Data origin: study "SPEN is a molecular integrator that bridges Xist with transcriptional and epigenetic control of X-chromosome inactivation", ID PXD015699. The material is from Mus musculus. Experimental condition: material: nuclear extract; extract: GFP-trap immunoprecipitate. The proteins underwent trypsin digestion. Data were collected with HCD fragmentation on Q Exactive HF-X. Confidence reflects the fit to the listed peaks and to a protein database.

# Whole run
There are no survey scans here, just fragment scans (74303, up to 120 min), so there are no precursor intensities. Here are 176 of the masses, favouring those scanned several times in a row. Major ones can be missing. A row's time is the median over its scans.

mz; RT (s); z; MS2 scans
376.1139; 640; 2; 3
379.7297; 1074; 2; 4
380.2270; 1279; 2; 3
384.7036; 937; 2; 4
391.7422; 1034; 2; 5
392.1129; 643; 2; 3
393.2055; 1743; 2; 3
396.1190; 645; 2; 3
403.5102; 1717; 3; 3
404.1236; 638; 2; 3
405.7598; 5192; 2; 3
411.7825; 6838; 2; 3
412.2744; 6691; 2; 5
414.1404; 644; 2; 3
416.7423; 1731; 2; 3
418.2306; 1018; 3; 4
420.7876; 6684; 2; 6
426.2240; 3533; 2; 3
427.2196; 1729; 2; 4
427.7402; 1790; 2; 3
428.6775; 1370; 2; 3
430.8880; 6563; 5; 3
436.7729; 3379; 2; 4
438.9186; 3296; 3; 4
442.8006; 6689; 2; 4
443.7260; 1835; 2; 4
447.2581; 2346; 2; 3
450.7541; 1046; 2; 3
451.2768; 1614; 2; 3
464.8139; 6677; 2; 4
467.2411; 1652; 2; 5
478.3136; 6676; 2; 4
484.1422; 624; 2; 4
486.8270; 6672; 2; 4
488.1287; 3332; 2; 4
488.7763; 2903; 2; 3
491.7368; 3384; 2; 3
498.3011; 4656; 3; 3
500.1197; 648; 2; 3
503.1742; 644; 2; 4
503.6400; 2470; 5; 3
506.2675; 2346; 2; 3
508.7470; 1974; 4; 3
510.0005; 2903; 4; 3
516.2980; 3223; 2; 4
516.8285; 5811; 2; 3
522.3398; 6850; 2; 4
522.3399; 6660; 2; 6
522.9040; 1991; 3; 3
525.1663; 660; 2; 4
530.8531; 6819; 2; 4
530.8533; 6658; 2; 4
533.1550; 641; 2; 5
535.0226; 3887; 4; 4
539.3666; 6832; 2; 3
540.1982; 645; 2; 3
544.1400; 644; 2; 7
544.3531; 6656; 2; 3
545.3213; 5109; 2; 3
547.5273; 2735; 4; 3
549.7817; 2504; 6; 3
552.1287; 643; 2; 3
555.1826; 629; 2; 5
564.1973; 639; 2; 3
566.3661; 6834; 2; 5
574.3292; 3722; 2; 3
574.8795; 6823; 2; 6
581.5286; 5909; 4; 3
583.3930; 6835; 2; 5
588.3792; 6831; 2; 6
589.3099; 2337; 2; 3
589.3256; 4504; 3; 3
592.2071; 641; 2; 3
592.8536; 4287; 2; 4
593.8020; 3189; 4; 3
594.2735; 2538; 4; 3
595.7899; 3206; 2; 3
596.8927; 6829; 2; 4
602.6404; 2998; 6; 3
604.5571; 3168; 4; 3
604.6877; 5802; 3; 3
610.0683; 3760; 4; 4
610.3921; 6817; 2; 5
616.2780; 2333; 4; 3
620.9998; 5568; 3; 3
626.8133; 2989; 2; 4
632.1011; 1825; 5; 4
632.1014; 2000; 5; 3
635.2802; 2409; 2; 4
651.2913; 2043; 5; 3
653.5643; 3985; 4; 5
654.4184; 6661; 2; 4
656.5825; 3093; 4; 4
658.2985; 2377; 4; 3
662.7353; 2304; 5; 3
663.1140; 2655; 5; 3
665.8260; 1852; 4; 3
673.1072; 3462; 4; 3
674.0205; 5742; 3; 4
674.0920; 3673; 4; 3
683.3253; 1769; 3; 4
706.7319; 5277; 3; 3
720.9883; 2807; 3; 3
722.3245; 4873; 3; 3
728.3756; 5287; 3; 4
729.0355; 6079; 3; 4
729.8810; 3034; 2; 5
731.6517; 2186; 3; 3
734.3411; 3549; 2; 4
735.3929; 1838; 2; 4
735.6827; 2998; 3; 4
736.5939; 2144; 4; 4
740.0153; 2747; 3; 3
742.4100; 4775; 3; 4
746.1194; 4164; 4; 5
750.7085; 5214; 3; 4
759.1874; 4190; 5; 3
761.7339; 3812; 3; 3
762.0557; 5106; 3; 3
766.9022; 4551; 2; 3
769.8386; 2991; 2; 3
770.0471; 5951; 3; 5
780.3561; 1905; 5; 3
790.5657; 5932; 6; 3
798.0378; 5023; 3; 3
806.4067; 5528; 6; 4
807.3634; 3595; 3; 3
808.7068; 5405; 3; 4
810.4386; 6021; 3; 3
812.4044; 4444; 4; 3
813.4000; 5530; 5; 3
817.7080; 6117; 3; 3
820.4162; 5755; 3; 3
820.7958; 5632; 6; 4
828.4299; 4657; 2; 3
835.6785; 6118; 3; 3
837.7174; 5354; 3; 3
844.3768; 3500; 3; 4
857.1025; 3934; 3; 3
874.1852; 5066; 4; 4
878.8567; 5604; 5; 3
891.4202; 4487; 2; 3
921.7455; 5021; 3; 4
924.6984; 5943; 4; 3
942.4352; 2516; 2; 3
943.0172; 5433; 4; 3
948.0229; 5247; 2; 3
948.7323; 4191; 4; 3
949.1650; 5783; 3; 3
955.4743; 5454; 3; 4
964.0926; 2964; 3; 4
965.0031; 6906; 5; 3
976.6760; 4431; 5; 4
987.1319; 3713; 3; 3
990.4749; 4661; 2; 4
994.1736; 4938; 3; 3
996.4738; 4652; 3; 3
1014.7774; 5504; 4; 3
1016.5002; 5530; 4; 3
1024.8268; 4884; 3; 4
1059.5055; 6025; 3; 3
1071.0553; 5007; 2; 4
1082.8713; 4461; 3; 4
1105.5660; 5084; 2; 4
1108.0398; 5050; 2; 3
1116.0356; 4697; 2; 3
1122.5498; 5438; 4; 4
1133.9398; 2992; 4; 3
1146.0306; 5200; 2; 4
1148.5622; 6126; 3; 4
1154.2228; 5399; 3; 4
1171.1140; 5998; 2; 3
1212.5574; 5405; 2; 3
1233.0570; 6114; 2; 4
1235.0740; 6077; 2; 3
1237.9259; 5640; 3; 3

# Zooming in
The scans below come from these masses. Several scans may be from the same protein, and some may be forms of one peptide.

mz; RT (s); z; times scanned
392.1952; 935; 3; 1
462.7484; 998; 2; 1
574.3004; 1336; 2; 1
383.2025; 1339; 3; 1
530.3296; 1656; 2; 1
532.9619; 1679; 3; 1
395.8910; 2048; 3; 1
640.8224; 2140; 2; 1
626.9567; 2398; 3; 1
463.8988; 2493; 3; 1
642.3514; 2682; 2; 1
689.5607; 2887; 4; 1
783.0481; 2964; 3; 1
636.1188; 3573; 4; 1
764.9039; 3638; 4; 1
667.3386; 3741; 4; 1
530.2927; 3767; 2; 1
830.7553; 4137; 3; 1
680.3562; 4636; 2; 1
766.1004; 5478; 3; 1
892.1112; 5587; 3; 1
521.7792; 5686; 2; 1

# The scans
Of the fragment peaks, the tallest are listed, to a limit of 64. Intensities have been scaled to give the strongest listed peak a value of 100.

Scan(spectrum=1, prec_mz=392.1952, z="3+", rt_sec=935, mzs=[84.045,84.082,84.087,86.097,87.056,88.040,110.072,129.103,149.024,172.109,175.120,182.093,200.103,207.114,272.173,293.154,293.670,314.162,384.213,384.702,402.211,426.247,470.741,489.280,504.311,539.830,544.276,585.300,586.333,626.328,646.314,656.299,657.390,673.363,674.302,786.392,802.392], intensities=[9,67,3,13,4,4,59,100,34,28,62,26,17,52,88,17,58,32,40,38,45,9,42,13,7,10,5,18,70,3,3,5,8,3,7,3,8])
What it could be:
  SFHSSRNPSR, 90%
Protein: Dual specificity protein kinase CLK3 (Clk3, O35492)
Ion assignments: y1 = 175.120 | H immonium = 110.072 | a2 = 207.114 | y7++ = 402.211 | y8++ = 470.741 | y8+++ = 314.162 | y9++ = 544.276 | N immonium = 87.056 | y7-NH3 = 786.392

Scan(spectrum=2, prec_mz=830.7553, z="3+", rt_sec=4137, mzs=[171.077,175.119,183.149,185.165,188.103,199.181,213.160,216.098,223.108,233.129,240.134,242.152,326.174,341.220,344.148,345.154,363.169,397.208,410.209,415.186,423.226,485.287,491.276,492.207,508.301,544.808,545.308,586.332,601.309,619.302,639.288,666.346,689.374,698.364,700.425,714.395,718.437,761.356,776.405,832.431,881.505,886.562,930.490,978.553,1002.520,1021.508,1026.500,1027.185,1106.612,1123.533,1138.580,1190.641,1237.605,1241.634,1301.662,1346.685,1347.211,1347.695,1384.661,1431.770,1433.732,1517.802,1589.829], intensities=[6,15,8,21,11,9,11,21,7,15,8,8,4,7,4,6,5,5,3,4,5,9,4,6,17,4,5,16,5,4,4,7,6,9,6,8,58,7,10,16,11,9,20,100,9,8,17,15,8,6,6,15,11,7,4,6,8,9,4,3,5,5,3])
What it could be:
  NTFEFLKENNFQPYPLPHVR, 99%
Protein: Dual specificity protein kinase CLK3 (Clk3, O35492)
Ion assignments: y8 = 978.553 | y6 = 718.437 | b2 = 216.098 | y4 = 508.301 | y1 = 175.119 | b10 = 1237.605 | a2 = 188.103 | y7 = 881.505 | y9 = 1106.612 | b3-H2O = 345.154 | b9 = 1123.533 | b4 = 492.207 | b3 = 363.169 | b10++ = 619.302 | y4-NH3 = 491.276 | b5 = 639.288 | b11 = 1384.661

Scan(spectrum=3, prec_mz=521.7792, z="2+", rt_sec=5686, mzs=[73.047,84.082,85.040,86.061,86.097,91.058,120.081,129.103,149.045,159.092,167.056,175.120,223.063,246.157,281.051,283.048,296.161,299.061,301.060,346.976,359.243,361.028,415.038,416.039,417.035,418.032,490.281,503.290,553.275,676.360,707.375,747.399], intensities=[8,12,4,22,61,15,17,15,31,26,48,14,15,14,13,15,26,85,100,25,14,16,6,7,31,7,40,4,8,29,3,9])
What it could be:
  (pyro)-QALAWMIAR, 99%
Protein: Helicase-like transcription factor (Hltf, Q6PCN7)
Ion assignments: L/I immonium = 86.097 | y4 = 490.281 | y5 = 676.360 | b3 = 296.161 | W immonium = 159.092 | y1 = 175.120 | y3 = 359.243 | y2 = 246.157 | y6 = 747.399 | b5 = 553.275

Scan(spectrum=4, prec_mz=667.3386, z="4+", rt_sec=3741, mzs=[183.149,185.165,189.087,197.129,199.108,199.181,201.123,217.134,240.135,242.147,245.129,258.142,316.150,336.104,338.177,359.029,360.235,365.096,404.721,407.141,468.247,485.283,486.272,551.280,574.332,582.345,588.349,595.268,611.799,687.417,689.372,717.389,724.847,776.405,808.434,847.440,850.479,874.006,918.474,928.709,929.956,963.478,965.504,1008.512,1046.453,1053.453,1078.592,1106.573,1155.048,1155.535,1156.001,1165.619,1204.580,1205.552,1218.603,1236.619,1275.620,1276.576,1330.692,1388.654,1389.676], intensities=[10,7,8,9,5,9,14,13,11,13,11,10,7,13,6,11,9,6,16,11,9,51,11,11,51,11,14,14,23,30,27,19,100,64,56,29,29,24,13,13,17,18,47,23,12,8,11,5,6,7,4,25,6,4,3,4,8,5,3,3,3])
What it could be:
  RDGGAAASGPRPEPEPLAEPEFIFR, 60%
  something unlisted, 40%
Protein: E3 ubiquitin-protein ligase RNF169 (Rnf169, E9Q7F2), if the peptide is right
Ion assignments: b15++ = 724.847 | y6 = 808.434 | y8 = 1008.512 | b13++ = 611.799 | b19++ = 929.956 | y6++ = 404.721 | y4 = 582.345 | b13-H2O = 1204.580

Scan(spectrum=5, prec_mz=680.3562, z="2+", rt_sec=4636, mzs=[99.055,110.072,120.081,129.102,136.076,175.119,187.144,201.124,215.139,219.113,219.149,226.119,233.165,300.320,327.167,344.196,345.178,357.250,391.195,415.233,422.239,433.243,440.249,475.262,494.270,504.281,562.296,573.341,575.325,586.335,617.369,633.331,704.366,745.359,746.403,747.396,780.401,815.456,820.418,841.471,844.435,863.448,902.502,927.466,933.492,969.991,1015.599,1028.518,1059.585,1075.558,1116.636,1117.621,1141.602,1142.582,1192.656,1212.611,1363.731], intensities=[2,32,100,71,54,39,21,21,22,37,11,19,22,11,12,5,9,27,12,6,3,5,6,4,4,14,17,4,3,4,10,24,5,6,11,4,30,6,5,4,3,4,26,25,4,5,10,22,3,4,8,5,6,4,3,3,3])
What it could be:
  FALTFFASATQR, 99%
Protein: Helicase-like transcription factor (Hltf, Q6PCN7)
Ion assignments: F immonium = 120.081 | y1 = 175.119 | b2 = 219.113 | y7 = 780.401 | y8 = 927.466 | y6 = 633.331 | y9 = 1028.518 | y5 = 562.296 | y10 = 1141.602 | b4-H2O = 415.233 | b4 = 433.243 | y4 = 475.262

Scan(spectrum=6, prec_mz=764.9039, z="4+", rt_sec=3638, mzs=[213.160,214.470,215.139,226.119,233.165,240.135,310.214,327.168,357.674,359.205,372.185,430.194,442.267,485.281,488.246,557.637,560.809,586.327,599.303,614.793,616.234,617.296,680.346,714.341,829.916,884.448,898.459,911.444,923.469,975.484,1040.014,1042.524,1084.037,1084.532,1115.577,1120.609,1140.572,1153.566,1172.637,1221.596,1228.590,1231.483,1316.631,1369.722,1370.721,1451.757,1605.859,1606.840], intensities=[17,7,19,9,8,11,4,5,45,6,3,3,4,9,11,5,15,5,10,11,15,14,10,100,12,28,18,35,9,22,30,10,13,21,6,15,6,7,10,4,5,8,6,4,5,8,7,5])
What it could be:
  LTLNLKEDEIEAHVPKENVGLPEESPR, 90%
Protein: Protein ELYS (Ahctf1, Q8CJF7)
Ion assignments: y6 = 714.341 | y6++ = 357.674 | y8 = 884.448 | b2 = 215.139 | y5 = 617.296 | y4 = 488.246 | y13 = 1451.757 | b14 = 1605.859 | b20++ = 1115.577 | y3 = 359.205 | b12 iso1 = 1370.721 | b4 = 442.267 | b12 = 1369.722 | b3-H2O = 310.214

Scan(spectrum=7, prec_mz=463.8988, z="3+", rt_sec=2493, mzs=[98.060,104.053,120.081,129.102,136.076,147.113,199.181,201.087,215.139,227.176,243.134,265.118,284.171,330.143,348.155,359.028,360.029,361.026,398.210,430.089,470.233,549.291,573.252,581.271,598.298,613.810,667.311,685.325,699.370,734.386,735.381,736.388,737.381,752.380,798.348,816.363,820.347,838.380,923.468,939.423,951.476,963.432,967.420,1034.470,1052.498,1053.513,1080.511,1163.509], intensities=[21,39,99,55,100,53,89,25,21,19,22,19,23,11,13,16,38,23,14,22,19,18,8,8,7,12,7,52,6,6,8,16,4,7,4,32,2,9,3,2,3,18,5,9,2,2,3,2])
What it could be:
  IIEAFMSQGEHK, 99%
Protein: Protein ELYS (Ahctf1, Q8CJF7)
Ion assignments: F immonium = 120.081 | a2 = 199.181 | y1-H2O = 129.102 | y1 = 147.113 | y6 = 685.325 | M immonium = 104.053 | y7 = 816.363 | EA internal = 201.087 | y2 = 284.171 | IE internal = 243.134 | IE-CO internal = 215.139 | b2 = 227.176 | y4 = 470.233 | y8 = 963.432 | EAF internal = 348.155 | EAF-H2O internal = 330.143 | y9 = 1034.470 | y5-NH3 = 581.271 | y10-H2O++ = 573.252 | y5 = 598.298 | y6-H2O = 667.311 | y7-H2O = 798.348 | y10 = 1163.509

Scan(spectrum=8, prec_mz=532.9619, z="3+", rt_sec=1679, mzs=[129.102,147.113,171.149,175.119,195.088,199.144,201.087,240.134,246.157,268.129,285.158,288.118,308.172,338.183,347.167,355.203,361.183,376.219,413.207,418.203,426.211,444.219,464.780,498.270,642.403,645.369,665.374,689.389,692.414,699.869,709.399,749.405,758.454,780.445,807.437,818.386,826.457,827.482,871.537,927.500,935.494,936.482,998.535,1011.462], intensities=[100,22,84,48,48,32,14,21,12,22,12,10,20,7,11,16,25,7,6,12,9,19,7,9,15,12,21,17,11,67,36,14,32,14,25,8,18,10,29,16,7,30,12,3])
What it could be:
  VVAESLATHSGRLEK, 99%
Protein: Protein ELYS (Ahctf1, Q8CJF7)
Ion assignments: y1-H2O = 129.102 | a2 = 171.149 | y13++ = 699.869 | b2 = 199.144 | y1 = 147.113 | y7 = 826.457 | y6 = 689.389 | y8 = 927.500 | y14++ = 749.405 | y9 = 998.535 | AES internal = 288.118

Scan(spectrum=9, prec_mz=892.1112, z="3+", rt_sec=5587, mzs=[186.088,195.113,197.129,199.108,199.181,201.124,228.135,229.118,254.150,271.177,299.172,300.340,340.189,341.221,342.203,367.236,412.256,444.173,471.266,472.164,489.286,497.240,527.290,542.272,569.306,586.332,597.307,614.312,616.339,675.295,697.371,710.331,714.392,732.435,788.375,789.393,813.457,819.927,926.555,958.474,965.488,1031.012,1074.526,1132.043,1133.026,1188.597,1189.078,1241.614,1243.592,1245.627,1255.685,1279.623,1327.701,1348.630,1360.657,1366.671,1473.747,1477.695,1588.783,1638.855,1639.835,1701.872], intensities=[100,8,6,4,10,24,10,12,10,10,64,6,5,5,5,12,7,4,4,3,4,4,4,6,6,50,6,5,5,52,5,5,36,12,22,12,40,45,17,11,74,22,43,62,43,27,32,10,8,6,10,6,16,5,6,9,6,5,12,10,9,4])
What it could be:
  ANLLDSMFGS(-h2o)P(ox)GGLREAGILPCGLCGK, 30%
  something unlisted, 70%
Protein: POZ (BTB) and AT hook-containing zinc finger 1 (Patz1, Q5NBY9), if the peptide is right
Ion assignments: b2 = 186.088 | y20++ = 965.488 | b3 = 299.172 | y23++ = 1132.043 | y17-H2O++ = 819.927 | y22++ = 1074.526 | y24++ = 1188.597 | LD-CO internal = 201.124 | y21++ = 1031.012 | LD internal = 229.118 | a3 = 271.177 | y17-H2O = 1638.855 | NL internal = 228.135 | y17-NH3 = 1639.835 | b4 = 412.256 | LLD internal = 342.203 | NLL internal = 341.221 | b6 = 614.312 | b5 = 527.290

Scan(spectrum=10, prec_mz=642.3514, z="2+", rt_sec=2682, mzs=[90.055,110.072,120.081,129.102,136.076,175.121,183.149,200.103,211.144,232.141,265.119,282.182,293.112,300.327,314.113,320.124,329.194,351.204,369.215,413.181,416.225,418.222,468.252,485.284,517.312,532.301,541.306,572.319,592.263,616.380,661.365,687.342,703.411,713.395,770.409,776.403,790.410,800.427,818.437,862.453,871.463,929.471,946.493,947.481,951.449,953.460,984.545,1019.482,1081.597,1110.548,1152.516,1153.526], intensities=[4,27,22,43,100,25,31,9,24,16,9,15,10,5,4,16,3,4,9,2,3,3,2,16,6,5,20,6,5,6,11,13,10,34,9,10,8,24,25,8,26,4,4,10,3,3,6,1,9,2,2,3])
What it could be:
  TTPLASPSLSPGR, 99%
Protein: Protein ELYS (Ahctf1, Q8CJF7)
Ion assignments: y7 = 713.395 | y9 = 871.463 | y1 = 175.121 | y8 = 800.427 | y11++ = 541.306 | y2 = 232.141 | PLA internal = 282.182 | y11 = 1081.597 | PLAS internal = 369.215 | y10 = 984.545 | y11-H2O++ = 532.301 | y3 = 329.194 | y4 = 416.225

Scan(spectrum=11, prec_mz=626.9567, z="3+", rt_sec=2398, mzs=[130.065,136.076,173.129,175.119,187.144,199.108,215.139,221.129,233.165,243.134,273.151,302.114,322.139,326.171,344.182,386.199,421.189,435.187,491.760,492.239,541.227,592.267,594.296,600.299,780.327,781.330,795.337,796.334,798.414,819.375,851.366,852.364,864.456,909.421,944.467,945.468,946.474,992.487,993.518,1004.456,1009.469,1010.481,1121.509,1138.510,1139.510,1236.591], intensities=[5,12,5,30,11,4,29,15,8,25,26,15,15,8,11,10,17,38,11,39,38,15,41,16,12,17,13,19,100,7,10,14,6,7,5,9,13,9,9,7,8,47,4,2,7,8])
What it could be:
  RYRS(ph)PEPDPYLSYR, 75%
  something unlisted, 25%
Protein: Dual specificity protein kinase CLK3 (Clk3, O35492), if the peptide is right
Ion assignments: y6 = 798.414 | p-H3PO4+++ = 594.296 | b8-H3PO4++ = 492.239 | b6++ = 435.187 | b8++ = 541.227 | y1 = 175.119 | b4-H3PO4++ = 273.151 | b4++ = 322.139 | Y immonium = 136.076 | b6-H3PO4++ = 386.199 | y8-H2O = 992.487 | y10 = 1236.591

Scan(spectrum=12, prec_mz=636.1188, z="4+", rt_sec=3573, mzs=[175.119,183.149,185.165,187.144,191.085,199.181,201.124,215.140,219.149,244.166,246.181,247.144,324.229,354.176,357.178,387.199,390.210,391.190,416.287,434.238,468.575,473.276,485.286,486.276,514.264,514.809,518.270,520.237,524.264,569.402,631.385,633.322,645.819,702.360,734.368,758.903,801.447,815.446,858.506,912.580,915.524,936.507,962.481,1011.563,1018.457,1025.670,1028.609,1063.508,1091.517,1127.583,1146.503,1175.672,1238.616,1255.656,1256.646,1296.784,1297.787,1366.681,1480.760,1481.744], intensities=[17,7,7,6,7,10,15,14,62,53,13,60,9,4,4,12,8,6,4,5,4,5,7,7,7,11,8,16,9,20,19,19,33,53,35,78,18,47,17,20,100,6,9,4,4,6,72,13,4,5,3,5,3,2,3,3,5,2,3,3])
What it could be:
  RPHQNTSRPSELLLLETPLIVK, 90%
Protein: Protein ELYS (Ahctf1, Q8CJF7)
Ion assignments: b13++ = 758.903 | b12++ = 702.360 | b14++ = 815.446 | b6 = 734.368 | b11++ = 645.819 | y5 = 569.402 | y8 = 912.580 | b5 = 633.322 | y2 = 246.181 | PLI internal = 324.229 | y9 = 1025.670 | b16++ = 936.507 | b12+++ = 468.575

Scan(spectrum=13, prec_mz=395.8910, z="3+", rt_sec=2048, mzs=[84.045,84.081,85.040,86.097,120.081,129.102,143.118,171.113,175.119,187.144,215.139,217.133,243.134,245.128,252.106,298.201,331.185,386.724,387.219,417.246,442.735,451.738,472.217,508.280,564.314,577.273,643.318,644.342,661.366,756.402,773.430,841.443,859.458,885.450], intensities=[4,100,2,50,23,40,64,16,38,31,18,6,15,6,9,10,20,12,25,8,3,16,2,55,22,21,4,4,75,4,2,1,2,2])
What it could be:
  AVLELEAERR, 90%
Protein: Helicase-like transcription factor (Hltf, Q6PCN7)
Ion assignments: a2 = 143.118 | y8++ = 508.280 | L/I immonium = 86.097 | y1 = 175.119 | y6++ = 387.219 | y7++ = 451.738 | b2 = 171.113 | y6-NH3 = 756.402 | E-H2O immonium = 84.045 | y5-NH3 = 643.318 | y7-H2O++ = 442.735 | y6 = 773.430 | y7-NH3 = 885.450

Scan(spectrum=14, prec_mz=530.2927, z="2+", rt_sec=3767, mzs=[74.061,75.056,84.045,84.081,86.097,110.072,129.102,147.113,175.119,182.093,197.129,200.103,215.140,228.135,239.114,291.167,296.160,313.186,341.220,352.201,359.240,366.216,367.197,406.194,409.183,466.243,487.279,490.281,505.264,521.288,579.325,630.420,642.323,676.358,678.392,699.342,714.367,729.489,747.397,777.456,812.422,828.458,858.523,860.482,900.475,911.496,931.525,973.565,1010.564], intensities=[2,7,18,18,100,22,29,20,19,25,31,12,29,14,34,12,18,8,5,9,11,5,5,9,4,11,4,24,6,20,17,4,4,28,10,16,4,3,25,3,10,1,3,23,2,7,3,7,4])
Compared with scan 3, this peptide measures about 17.03 Da heavier. Recurring here: scan 3's y1, y3, y4, y5 and y6. Shifted by that mass: that scan's b3 to 313.186.
What it could be:
  QALAWMIAR, 99%
Protein: Helicase-like transcription factor (Hltf, Q6PCN7)
Ion assignments: L/I immonium = 86.097 | y5 = 676.358 | y6 = 747.397 | b2-H2O = 182.093 | y4 = 490.281 | y7 = 860.482 | p-H2O++ = 521.288 | y1 = 175.119 | Q-NH3 immonium = 84.045 | b3-NH3 = 296.160 | b2 = 200.103 | y3 = 359.240 | b3 = 313.186 | b4-H2O = 366.216 | b4-NH3 = 367.197 | y8 = 931.525

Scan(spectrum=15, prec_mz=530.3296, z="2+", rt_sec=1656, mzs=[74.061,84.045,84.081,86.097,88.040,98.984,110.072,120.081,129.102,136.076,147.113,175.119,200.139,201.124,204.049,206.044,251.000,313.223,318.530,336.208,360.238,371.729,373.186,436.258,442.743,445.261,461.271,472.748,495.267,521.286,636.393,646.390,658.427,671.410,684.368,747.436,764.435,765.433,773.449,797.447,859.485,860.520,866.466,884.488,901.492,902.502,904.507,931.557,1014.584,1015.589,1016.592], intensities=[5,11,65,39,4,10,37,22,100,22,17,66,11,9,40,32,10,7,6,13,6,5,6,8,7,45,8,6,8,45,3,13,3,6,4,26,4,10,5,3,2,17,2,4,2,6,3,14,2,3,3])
What it could be:
  KAITGTVLTR, 99%
Protein: Protein ELYS (Ahctf1, Q8CJF7)
Ion assignments: y1 = 175.119 | K-NH3 immonium = 84.081 | L/I immonium = 86.097 | y7 = 747.436 | y8 = 860.520 | y9 = 931.557 | y6 = 646.390 | b7++ = 336.208 | b2 = 200.139 | b3 = 313.223 | b7 = 671.410 | T immonium = 74.061

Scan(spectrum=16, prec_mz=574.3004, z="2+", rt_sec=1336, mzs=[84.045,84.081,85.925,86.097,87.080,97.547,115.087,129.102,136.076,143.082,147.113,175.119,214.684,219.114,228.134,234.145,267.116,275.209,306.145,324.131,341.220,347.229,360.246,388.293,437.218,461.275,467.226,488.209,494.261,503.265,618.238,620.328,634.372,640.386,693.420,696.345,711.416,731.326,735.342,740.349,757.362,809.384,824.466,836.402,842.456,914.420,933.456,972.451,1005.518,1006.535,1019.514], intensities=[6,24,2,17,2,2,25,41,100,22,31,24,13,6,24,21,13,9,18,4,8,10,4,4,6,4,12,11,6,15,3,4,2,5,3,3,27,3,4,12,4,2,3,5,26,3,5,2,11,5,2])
What it could be:
  AAYMADHLKK, 99%
Protein: POZ (BTB) and AT hook-containing zinc finger 1 (Patz1, Q5NBY9)
Ion assignments: Y immonium = 136.076 | y1-H2O = 129.102 | y1 = 147.113 | y6 = 711.416 | y7 = 842.456 | a2 = 115.087 | K-NH3 immonium = 84.081 | b2 = 143.082 | b3 = 306.145 | L/I immonium = 86.097 | y8++ = 503.265 | y8 = 1005.518 | y2 = 275.209 | ADHL internal = 437.218 | y8-H2O++ = 494.261 | y5 = 640.386 | y3 = 388.293 | ADH internal = 324.131

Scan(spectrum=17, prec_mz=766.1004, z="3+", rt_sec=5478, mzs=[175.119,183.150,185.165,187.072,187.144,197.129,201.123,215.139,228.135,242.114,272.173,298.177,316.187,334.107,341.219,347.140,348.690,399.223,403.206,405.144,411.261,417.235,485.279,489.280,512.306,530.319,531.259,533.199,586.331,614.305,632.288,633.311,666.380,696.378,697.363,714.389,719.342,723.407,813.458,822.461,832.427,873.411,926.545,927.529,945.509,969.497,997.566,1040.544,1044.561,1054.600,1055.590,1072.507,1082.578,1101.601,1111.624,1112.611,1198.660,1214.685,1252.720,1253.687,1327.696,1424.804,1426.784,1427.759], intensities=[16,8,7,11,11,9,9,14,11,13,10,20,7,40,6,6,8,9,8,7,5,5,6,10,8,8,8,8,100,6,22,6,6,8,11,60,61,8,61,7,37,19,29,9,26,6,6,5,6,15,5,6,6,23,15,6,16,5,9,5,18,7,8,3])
What it could be:
  ITTITPGSTPIIGVLLSTQNNR, 99%
Protein: E3 ubiquitin-protein ligase RNF169 (Rnf169, E9Q7F2)
Ion assignments: y6 = 719.342 | y7 = 832.427 | y8 = 945.509 | y10 = 1101.601 | b3-H2O = 298.177 | y1 = 175.119 | b2 = 215.139 | PGS internal = 242.114 | a2 = 187.144 | b13 = 1252.720 | b2-H2O = 197.129 | STPI internal = 399.223 | y4 = 531.259 | y3 = 403.206 | b5 = 530.319 | b5-H2O = 512.306 | b3 = 316.187 | b7-H2O = 666.380 | y5-H2O = 614.305 | y11 = 1214.685 | TTIT internal = 417.235 | b4-H2O = 411.261

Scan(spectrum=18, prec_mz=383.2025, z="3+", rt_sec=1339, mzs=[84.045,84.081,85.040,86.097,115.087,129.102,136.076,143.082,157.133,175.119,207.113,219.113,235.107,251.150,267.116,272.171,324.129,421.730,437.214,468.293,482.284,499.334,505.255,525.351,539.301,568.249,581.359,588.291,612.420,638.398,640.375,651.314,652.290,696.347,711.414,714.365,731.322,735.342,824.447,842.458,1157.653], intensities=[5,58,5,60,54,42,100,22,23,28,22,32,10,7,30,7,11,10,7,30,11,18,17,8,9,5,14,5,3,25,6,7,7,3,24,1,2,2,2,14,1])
Same neutral mass as scan 16, at another charge and at about the same time. Recurring here: that scan's b2, y5, y6 and y7.
What it could be:
  AAYMADHLKK, 99%
Protein: POZ (BTB) and AT hook-containing zinc finger 1 (Patz1, Q5NBY9)
Ion assignments: Y immonium = 136.076 | L/I immonium = 86.097 | K-NH3 immonium = 84.081 | a2 = 115.087 | y1-H2O = 129.102 | y6 = 711.414 | AY-CO internal = 207.113 | b2 = 143.082 | y7 = 842.458 | ADH internal = 324.129 | y7++ = 421.730 | AY internal = 235.107 | y4 = 525.351 | ADHL internal = 437.214 | HL internal = 251.150 | y5 = 640.375 | y7-H2O = 824.447

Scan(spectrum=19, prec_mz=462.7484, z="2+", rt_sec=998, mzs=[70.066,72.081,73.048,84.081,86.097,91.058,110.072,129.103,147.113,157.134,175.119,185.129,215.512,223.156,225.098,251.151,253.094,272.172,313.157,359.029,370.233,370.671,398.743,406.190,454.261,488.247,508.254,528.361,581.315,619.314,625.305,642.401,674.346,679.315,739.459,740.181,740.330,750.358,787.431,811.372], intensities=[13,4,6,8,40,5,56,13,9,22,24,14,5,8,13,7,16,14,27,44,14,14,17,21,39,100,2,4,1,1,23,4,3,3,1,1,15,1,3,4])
What it could be:
  HLEQNGVK, 98%
Protein: E3 ubiquitin-protein ligase RNF169 (Rnf169, E9Q7F2)
Ion assignments: H immonium = 110.072 | L/I immonium = 86.097 | y1-H2O = 129.103 | y1 = 147.113 | a2 = 223.156 | K-NH3 immonium = 84.081 | b2 = 251.151 | V immonium = 72.081 | y6 = 674.346 | b6 = 679.315 | y7 = 787.431 | b4 = 508.254
Probable second peptide in the scan: LADHPSER (2+), giving y1 = 175.119 | b2 = 185.129 | y4 = 488.247 | y5 = 625.305 | y6 = 740.330 | y7 = 811.372

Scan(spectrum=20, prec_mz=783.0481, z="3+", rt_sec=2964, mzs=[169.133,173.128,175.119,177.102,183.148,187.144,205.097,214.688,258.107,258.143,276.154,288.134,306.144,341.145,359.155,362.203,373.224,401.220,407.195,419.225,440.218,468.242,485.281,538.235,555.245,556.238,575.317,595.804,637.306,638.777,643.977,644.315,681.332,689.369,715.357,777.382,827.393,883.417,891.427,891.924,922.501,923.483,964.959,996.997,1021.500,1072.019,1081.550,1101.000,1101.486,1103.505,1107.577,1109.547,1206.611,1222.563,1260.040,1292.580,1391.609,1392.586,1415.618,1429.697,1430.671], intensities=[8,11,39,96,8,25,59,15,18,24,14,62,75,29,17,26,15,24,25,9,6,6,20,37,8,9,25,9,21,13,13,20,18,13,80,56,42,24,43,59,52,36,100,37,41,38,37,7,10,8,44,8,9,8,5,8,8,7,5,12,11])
What it could be:
  GFTLFQTHENREHLVMMEK, 99%
Protein: Dual specificity protein kinase CLK3 (Clk3, O35492)
Ion assignments: y15++ = 964.959 | a2 = 177.102 | b3 = 306.144 | b3-H2O = 288.134 | y14++ iso1 = 891.924 | b2 = 205.097 | p-NH3+++ = 777.382 | y14++ = 891.427 | y13++ = 827.393 | y16++ = 1021.500 | y17++ = 1072.019 | y4 = 538.235 | y3 = 407.195 | y2-H2O = 258.143 | b4-H2O = 401.220 | y5 = 637.306 | y16+++ = 681.332 | y2 = 276.154 | b4 = 419.225 | b18++ = 1101.000

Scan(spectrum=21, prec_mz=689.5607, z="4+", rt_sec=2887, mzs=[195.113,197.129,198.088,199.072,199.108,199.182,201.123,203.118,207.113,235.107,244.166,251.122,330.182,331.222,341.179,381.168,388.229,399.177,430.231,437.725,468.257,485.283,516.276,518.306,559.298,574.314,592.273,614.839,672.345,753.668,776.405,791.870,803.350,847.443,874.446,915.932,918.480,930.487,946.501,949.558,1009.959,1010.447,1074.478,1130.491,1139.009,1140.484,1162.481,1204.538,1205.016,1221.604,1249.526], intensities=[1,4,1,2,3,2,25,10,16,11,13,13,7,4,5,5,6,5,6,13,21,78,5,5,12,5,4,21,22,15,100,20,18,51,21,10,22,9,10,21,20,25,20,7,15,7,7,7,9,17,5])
What it could be:
  ISFMEEGMNTHWTDRATDDRNTK, 90%
Protein: Protein ELYS (Ahctf1, Q8CJF7)
Ion assignments: b2 = 201.123 | y18++ = 1074.478 | y17++ = 1009.959 | y20+++ = 803.350 | y19++ = 1139.009 | y15++ = 915.932 | y19-NH3++ = 1130.491 | b3-H2O = 330.182 | y20++ = 1204.538 | b10 = 1140.484 | y4 = 518.306

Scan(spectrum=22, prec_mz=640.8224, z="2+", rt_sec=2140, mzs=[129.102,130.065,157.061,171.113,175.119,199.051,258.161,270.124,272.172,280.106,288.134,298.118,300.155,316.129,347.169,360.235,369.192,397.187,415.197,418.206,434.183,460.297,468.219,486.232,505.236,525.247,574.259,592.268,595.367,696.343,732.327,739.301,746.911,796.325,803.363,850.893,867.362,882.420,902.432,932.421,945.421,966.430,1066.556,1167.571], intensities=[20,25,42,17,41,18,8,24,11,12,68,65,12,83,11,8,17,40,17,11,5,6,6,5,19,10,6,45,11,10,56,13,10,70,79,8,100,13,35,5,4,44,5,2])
What it could be:
  IGEVWASHEPR, 90%
Protein: Protein ELYS (Ahctf1, Q8CJF7)
Ion assignments: y1 = 175.119 | b9++ = 505.236 | b2 = 171.113 | y7 = 882.420 | b3 = 300.155 | y2 = 272.172 | y6 = 696.343

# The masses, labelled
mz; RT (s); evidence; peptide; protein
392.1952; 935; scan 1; SFHSSRNPSR; Clk3
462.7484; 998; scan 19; HLEQNGVK; Rnf169
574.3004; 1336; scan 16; AAYMADHLKK; Patz1
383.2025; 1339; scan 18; AAYMADHLKK; Patz1
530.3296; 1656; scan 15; KAITGTVLTR; Ahctf1
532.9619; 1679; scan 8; VVAESLATHSGRLEK; Ahctf1
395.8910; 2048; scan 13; AVLELEAERR; Hltf
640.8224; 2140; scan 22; IGEVWASHEPR; Ahctf1
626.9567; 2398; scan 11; RYRS(ph)PEPDPYLSYR (uncertain); Clk3, if the peptide is right
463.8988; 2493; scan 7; IIEAFMSQGEHK; Ahctf1
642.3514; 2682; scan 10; TTPLASPSLSPGR; Ahctf1
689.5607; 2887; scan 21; ISFMEEGMNTHWTDRATDDRNTK; Ahctf1
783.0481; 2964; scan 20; GFTLFQTHENREHLVMMEK; Clk3
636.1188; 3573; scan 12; RPHQNTSRPSELLLLETPLIVK; Ahctf1
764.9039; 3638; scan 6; LTLNLKEDEIEAHVPKENVGLPEESPR; Ahctf1
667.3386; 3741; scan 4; RDGGAAASGPRPEPEPLAEPEFIFR (uncertain); Rnf169, if the peptide is right
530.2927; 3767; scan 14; QALAWMIAR; Hltf
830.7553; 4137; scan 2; NTFEFLKENNFQPYPLPHVR; Clk3
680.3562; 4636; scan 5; FALTFFASATQR; Hltf
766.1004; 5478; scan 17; ITTITPGSTPIIGVLLSTQNNR; Rnf169
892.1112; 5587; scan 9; ANLLDSMFGS(-h2o)P(ox)GGLREAGILPCGLCGK (only a guess); Patz1, if the peptide is right
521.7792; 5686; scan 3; (pyro)-QALAWMIAR; Hltf

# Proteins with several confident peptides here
- Scans 1, 2 and 20: 3 peptides of Dual specificity protein kinase CLK3 (Clk3, O35492). These scans cover residues 242-261, 370-388 and 481-490 of its 490 residues. Scan 11 may belong here too.
- Scans 3, 5, 13 and 14: 3 peptides of Helicase-like transcription factor (Hltf, Q6PCN7). These scans cover residues 246-254, 436-447 and 566-575 of its 1003 residues.
- Scans 6, 7, 8, 10, 12, 15, 21 and 22: 8 peptides of Protein ELYS (Ahctf1, Q8CJF7). These scans cover residues 846-857, 1042-1051, 1062-1072, 1159-1180, 1209-1221, 1234-1256, 1296-1310 and 1483-1509 of its 2243 residues.
- Scans 17 and 19: 2 peptides of E3 ubiquitin-protein ligase RNF169 (Rnf169, E9Q7F2). These scans cover residues 302-323 and 617-624 of its 694 residues. Scan 4 may belong here too.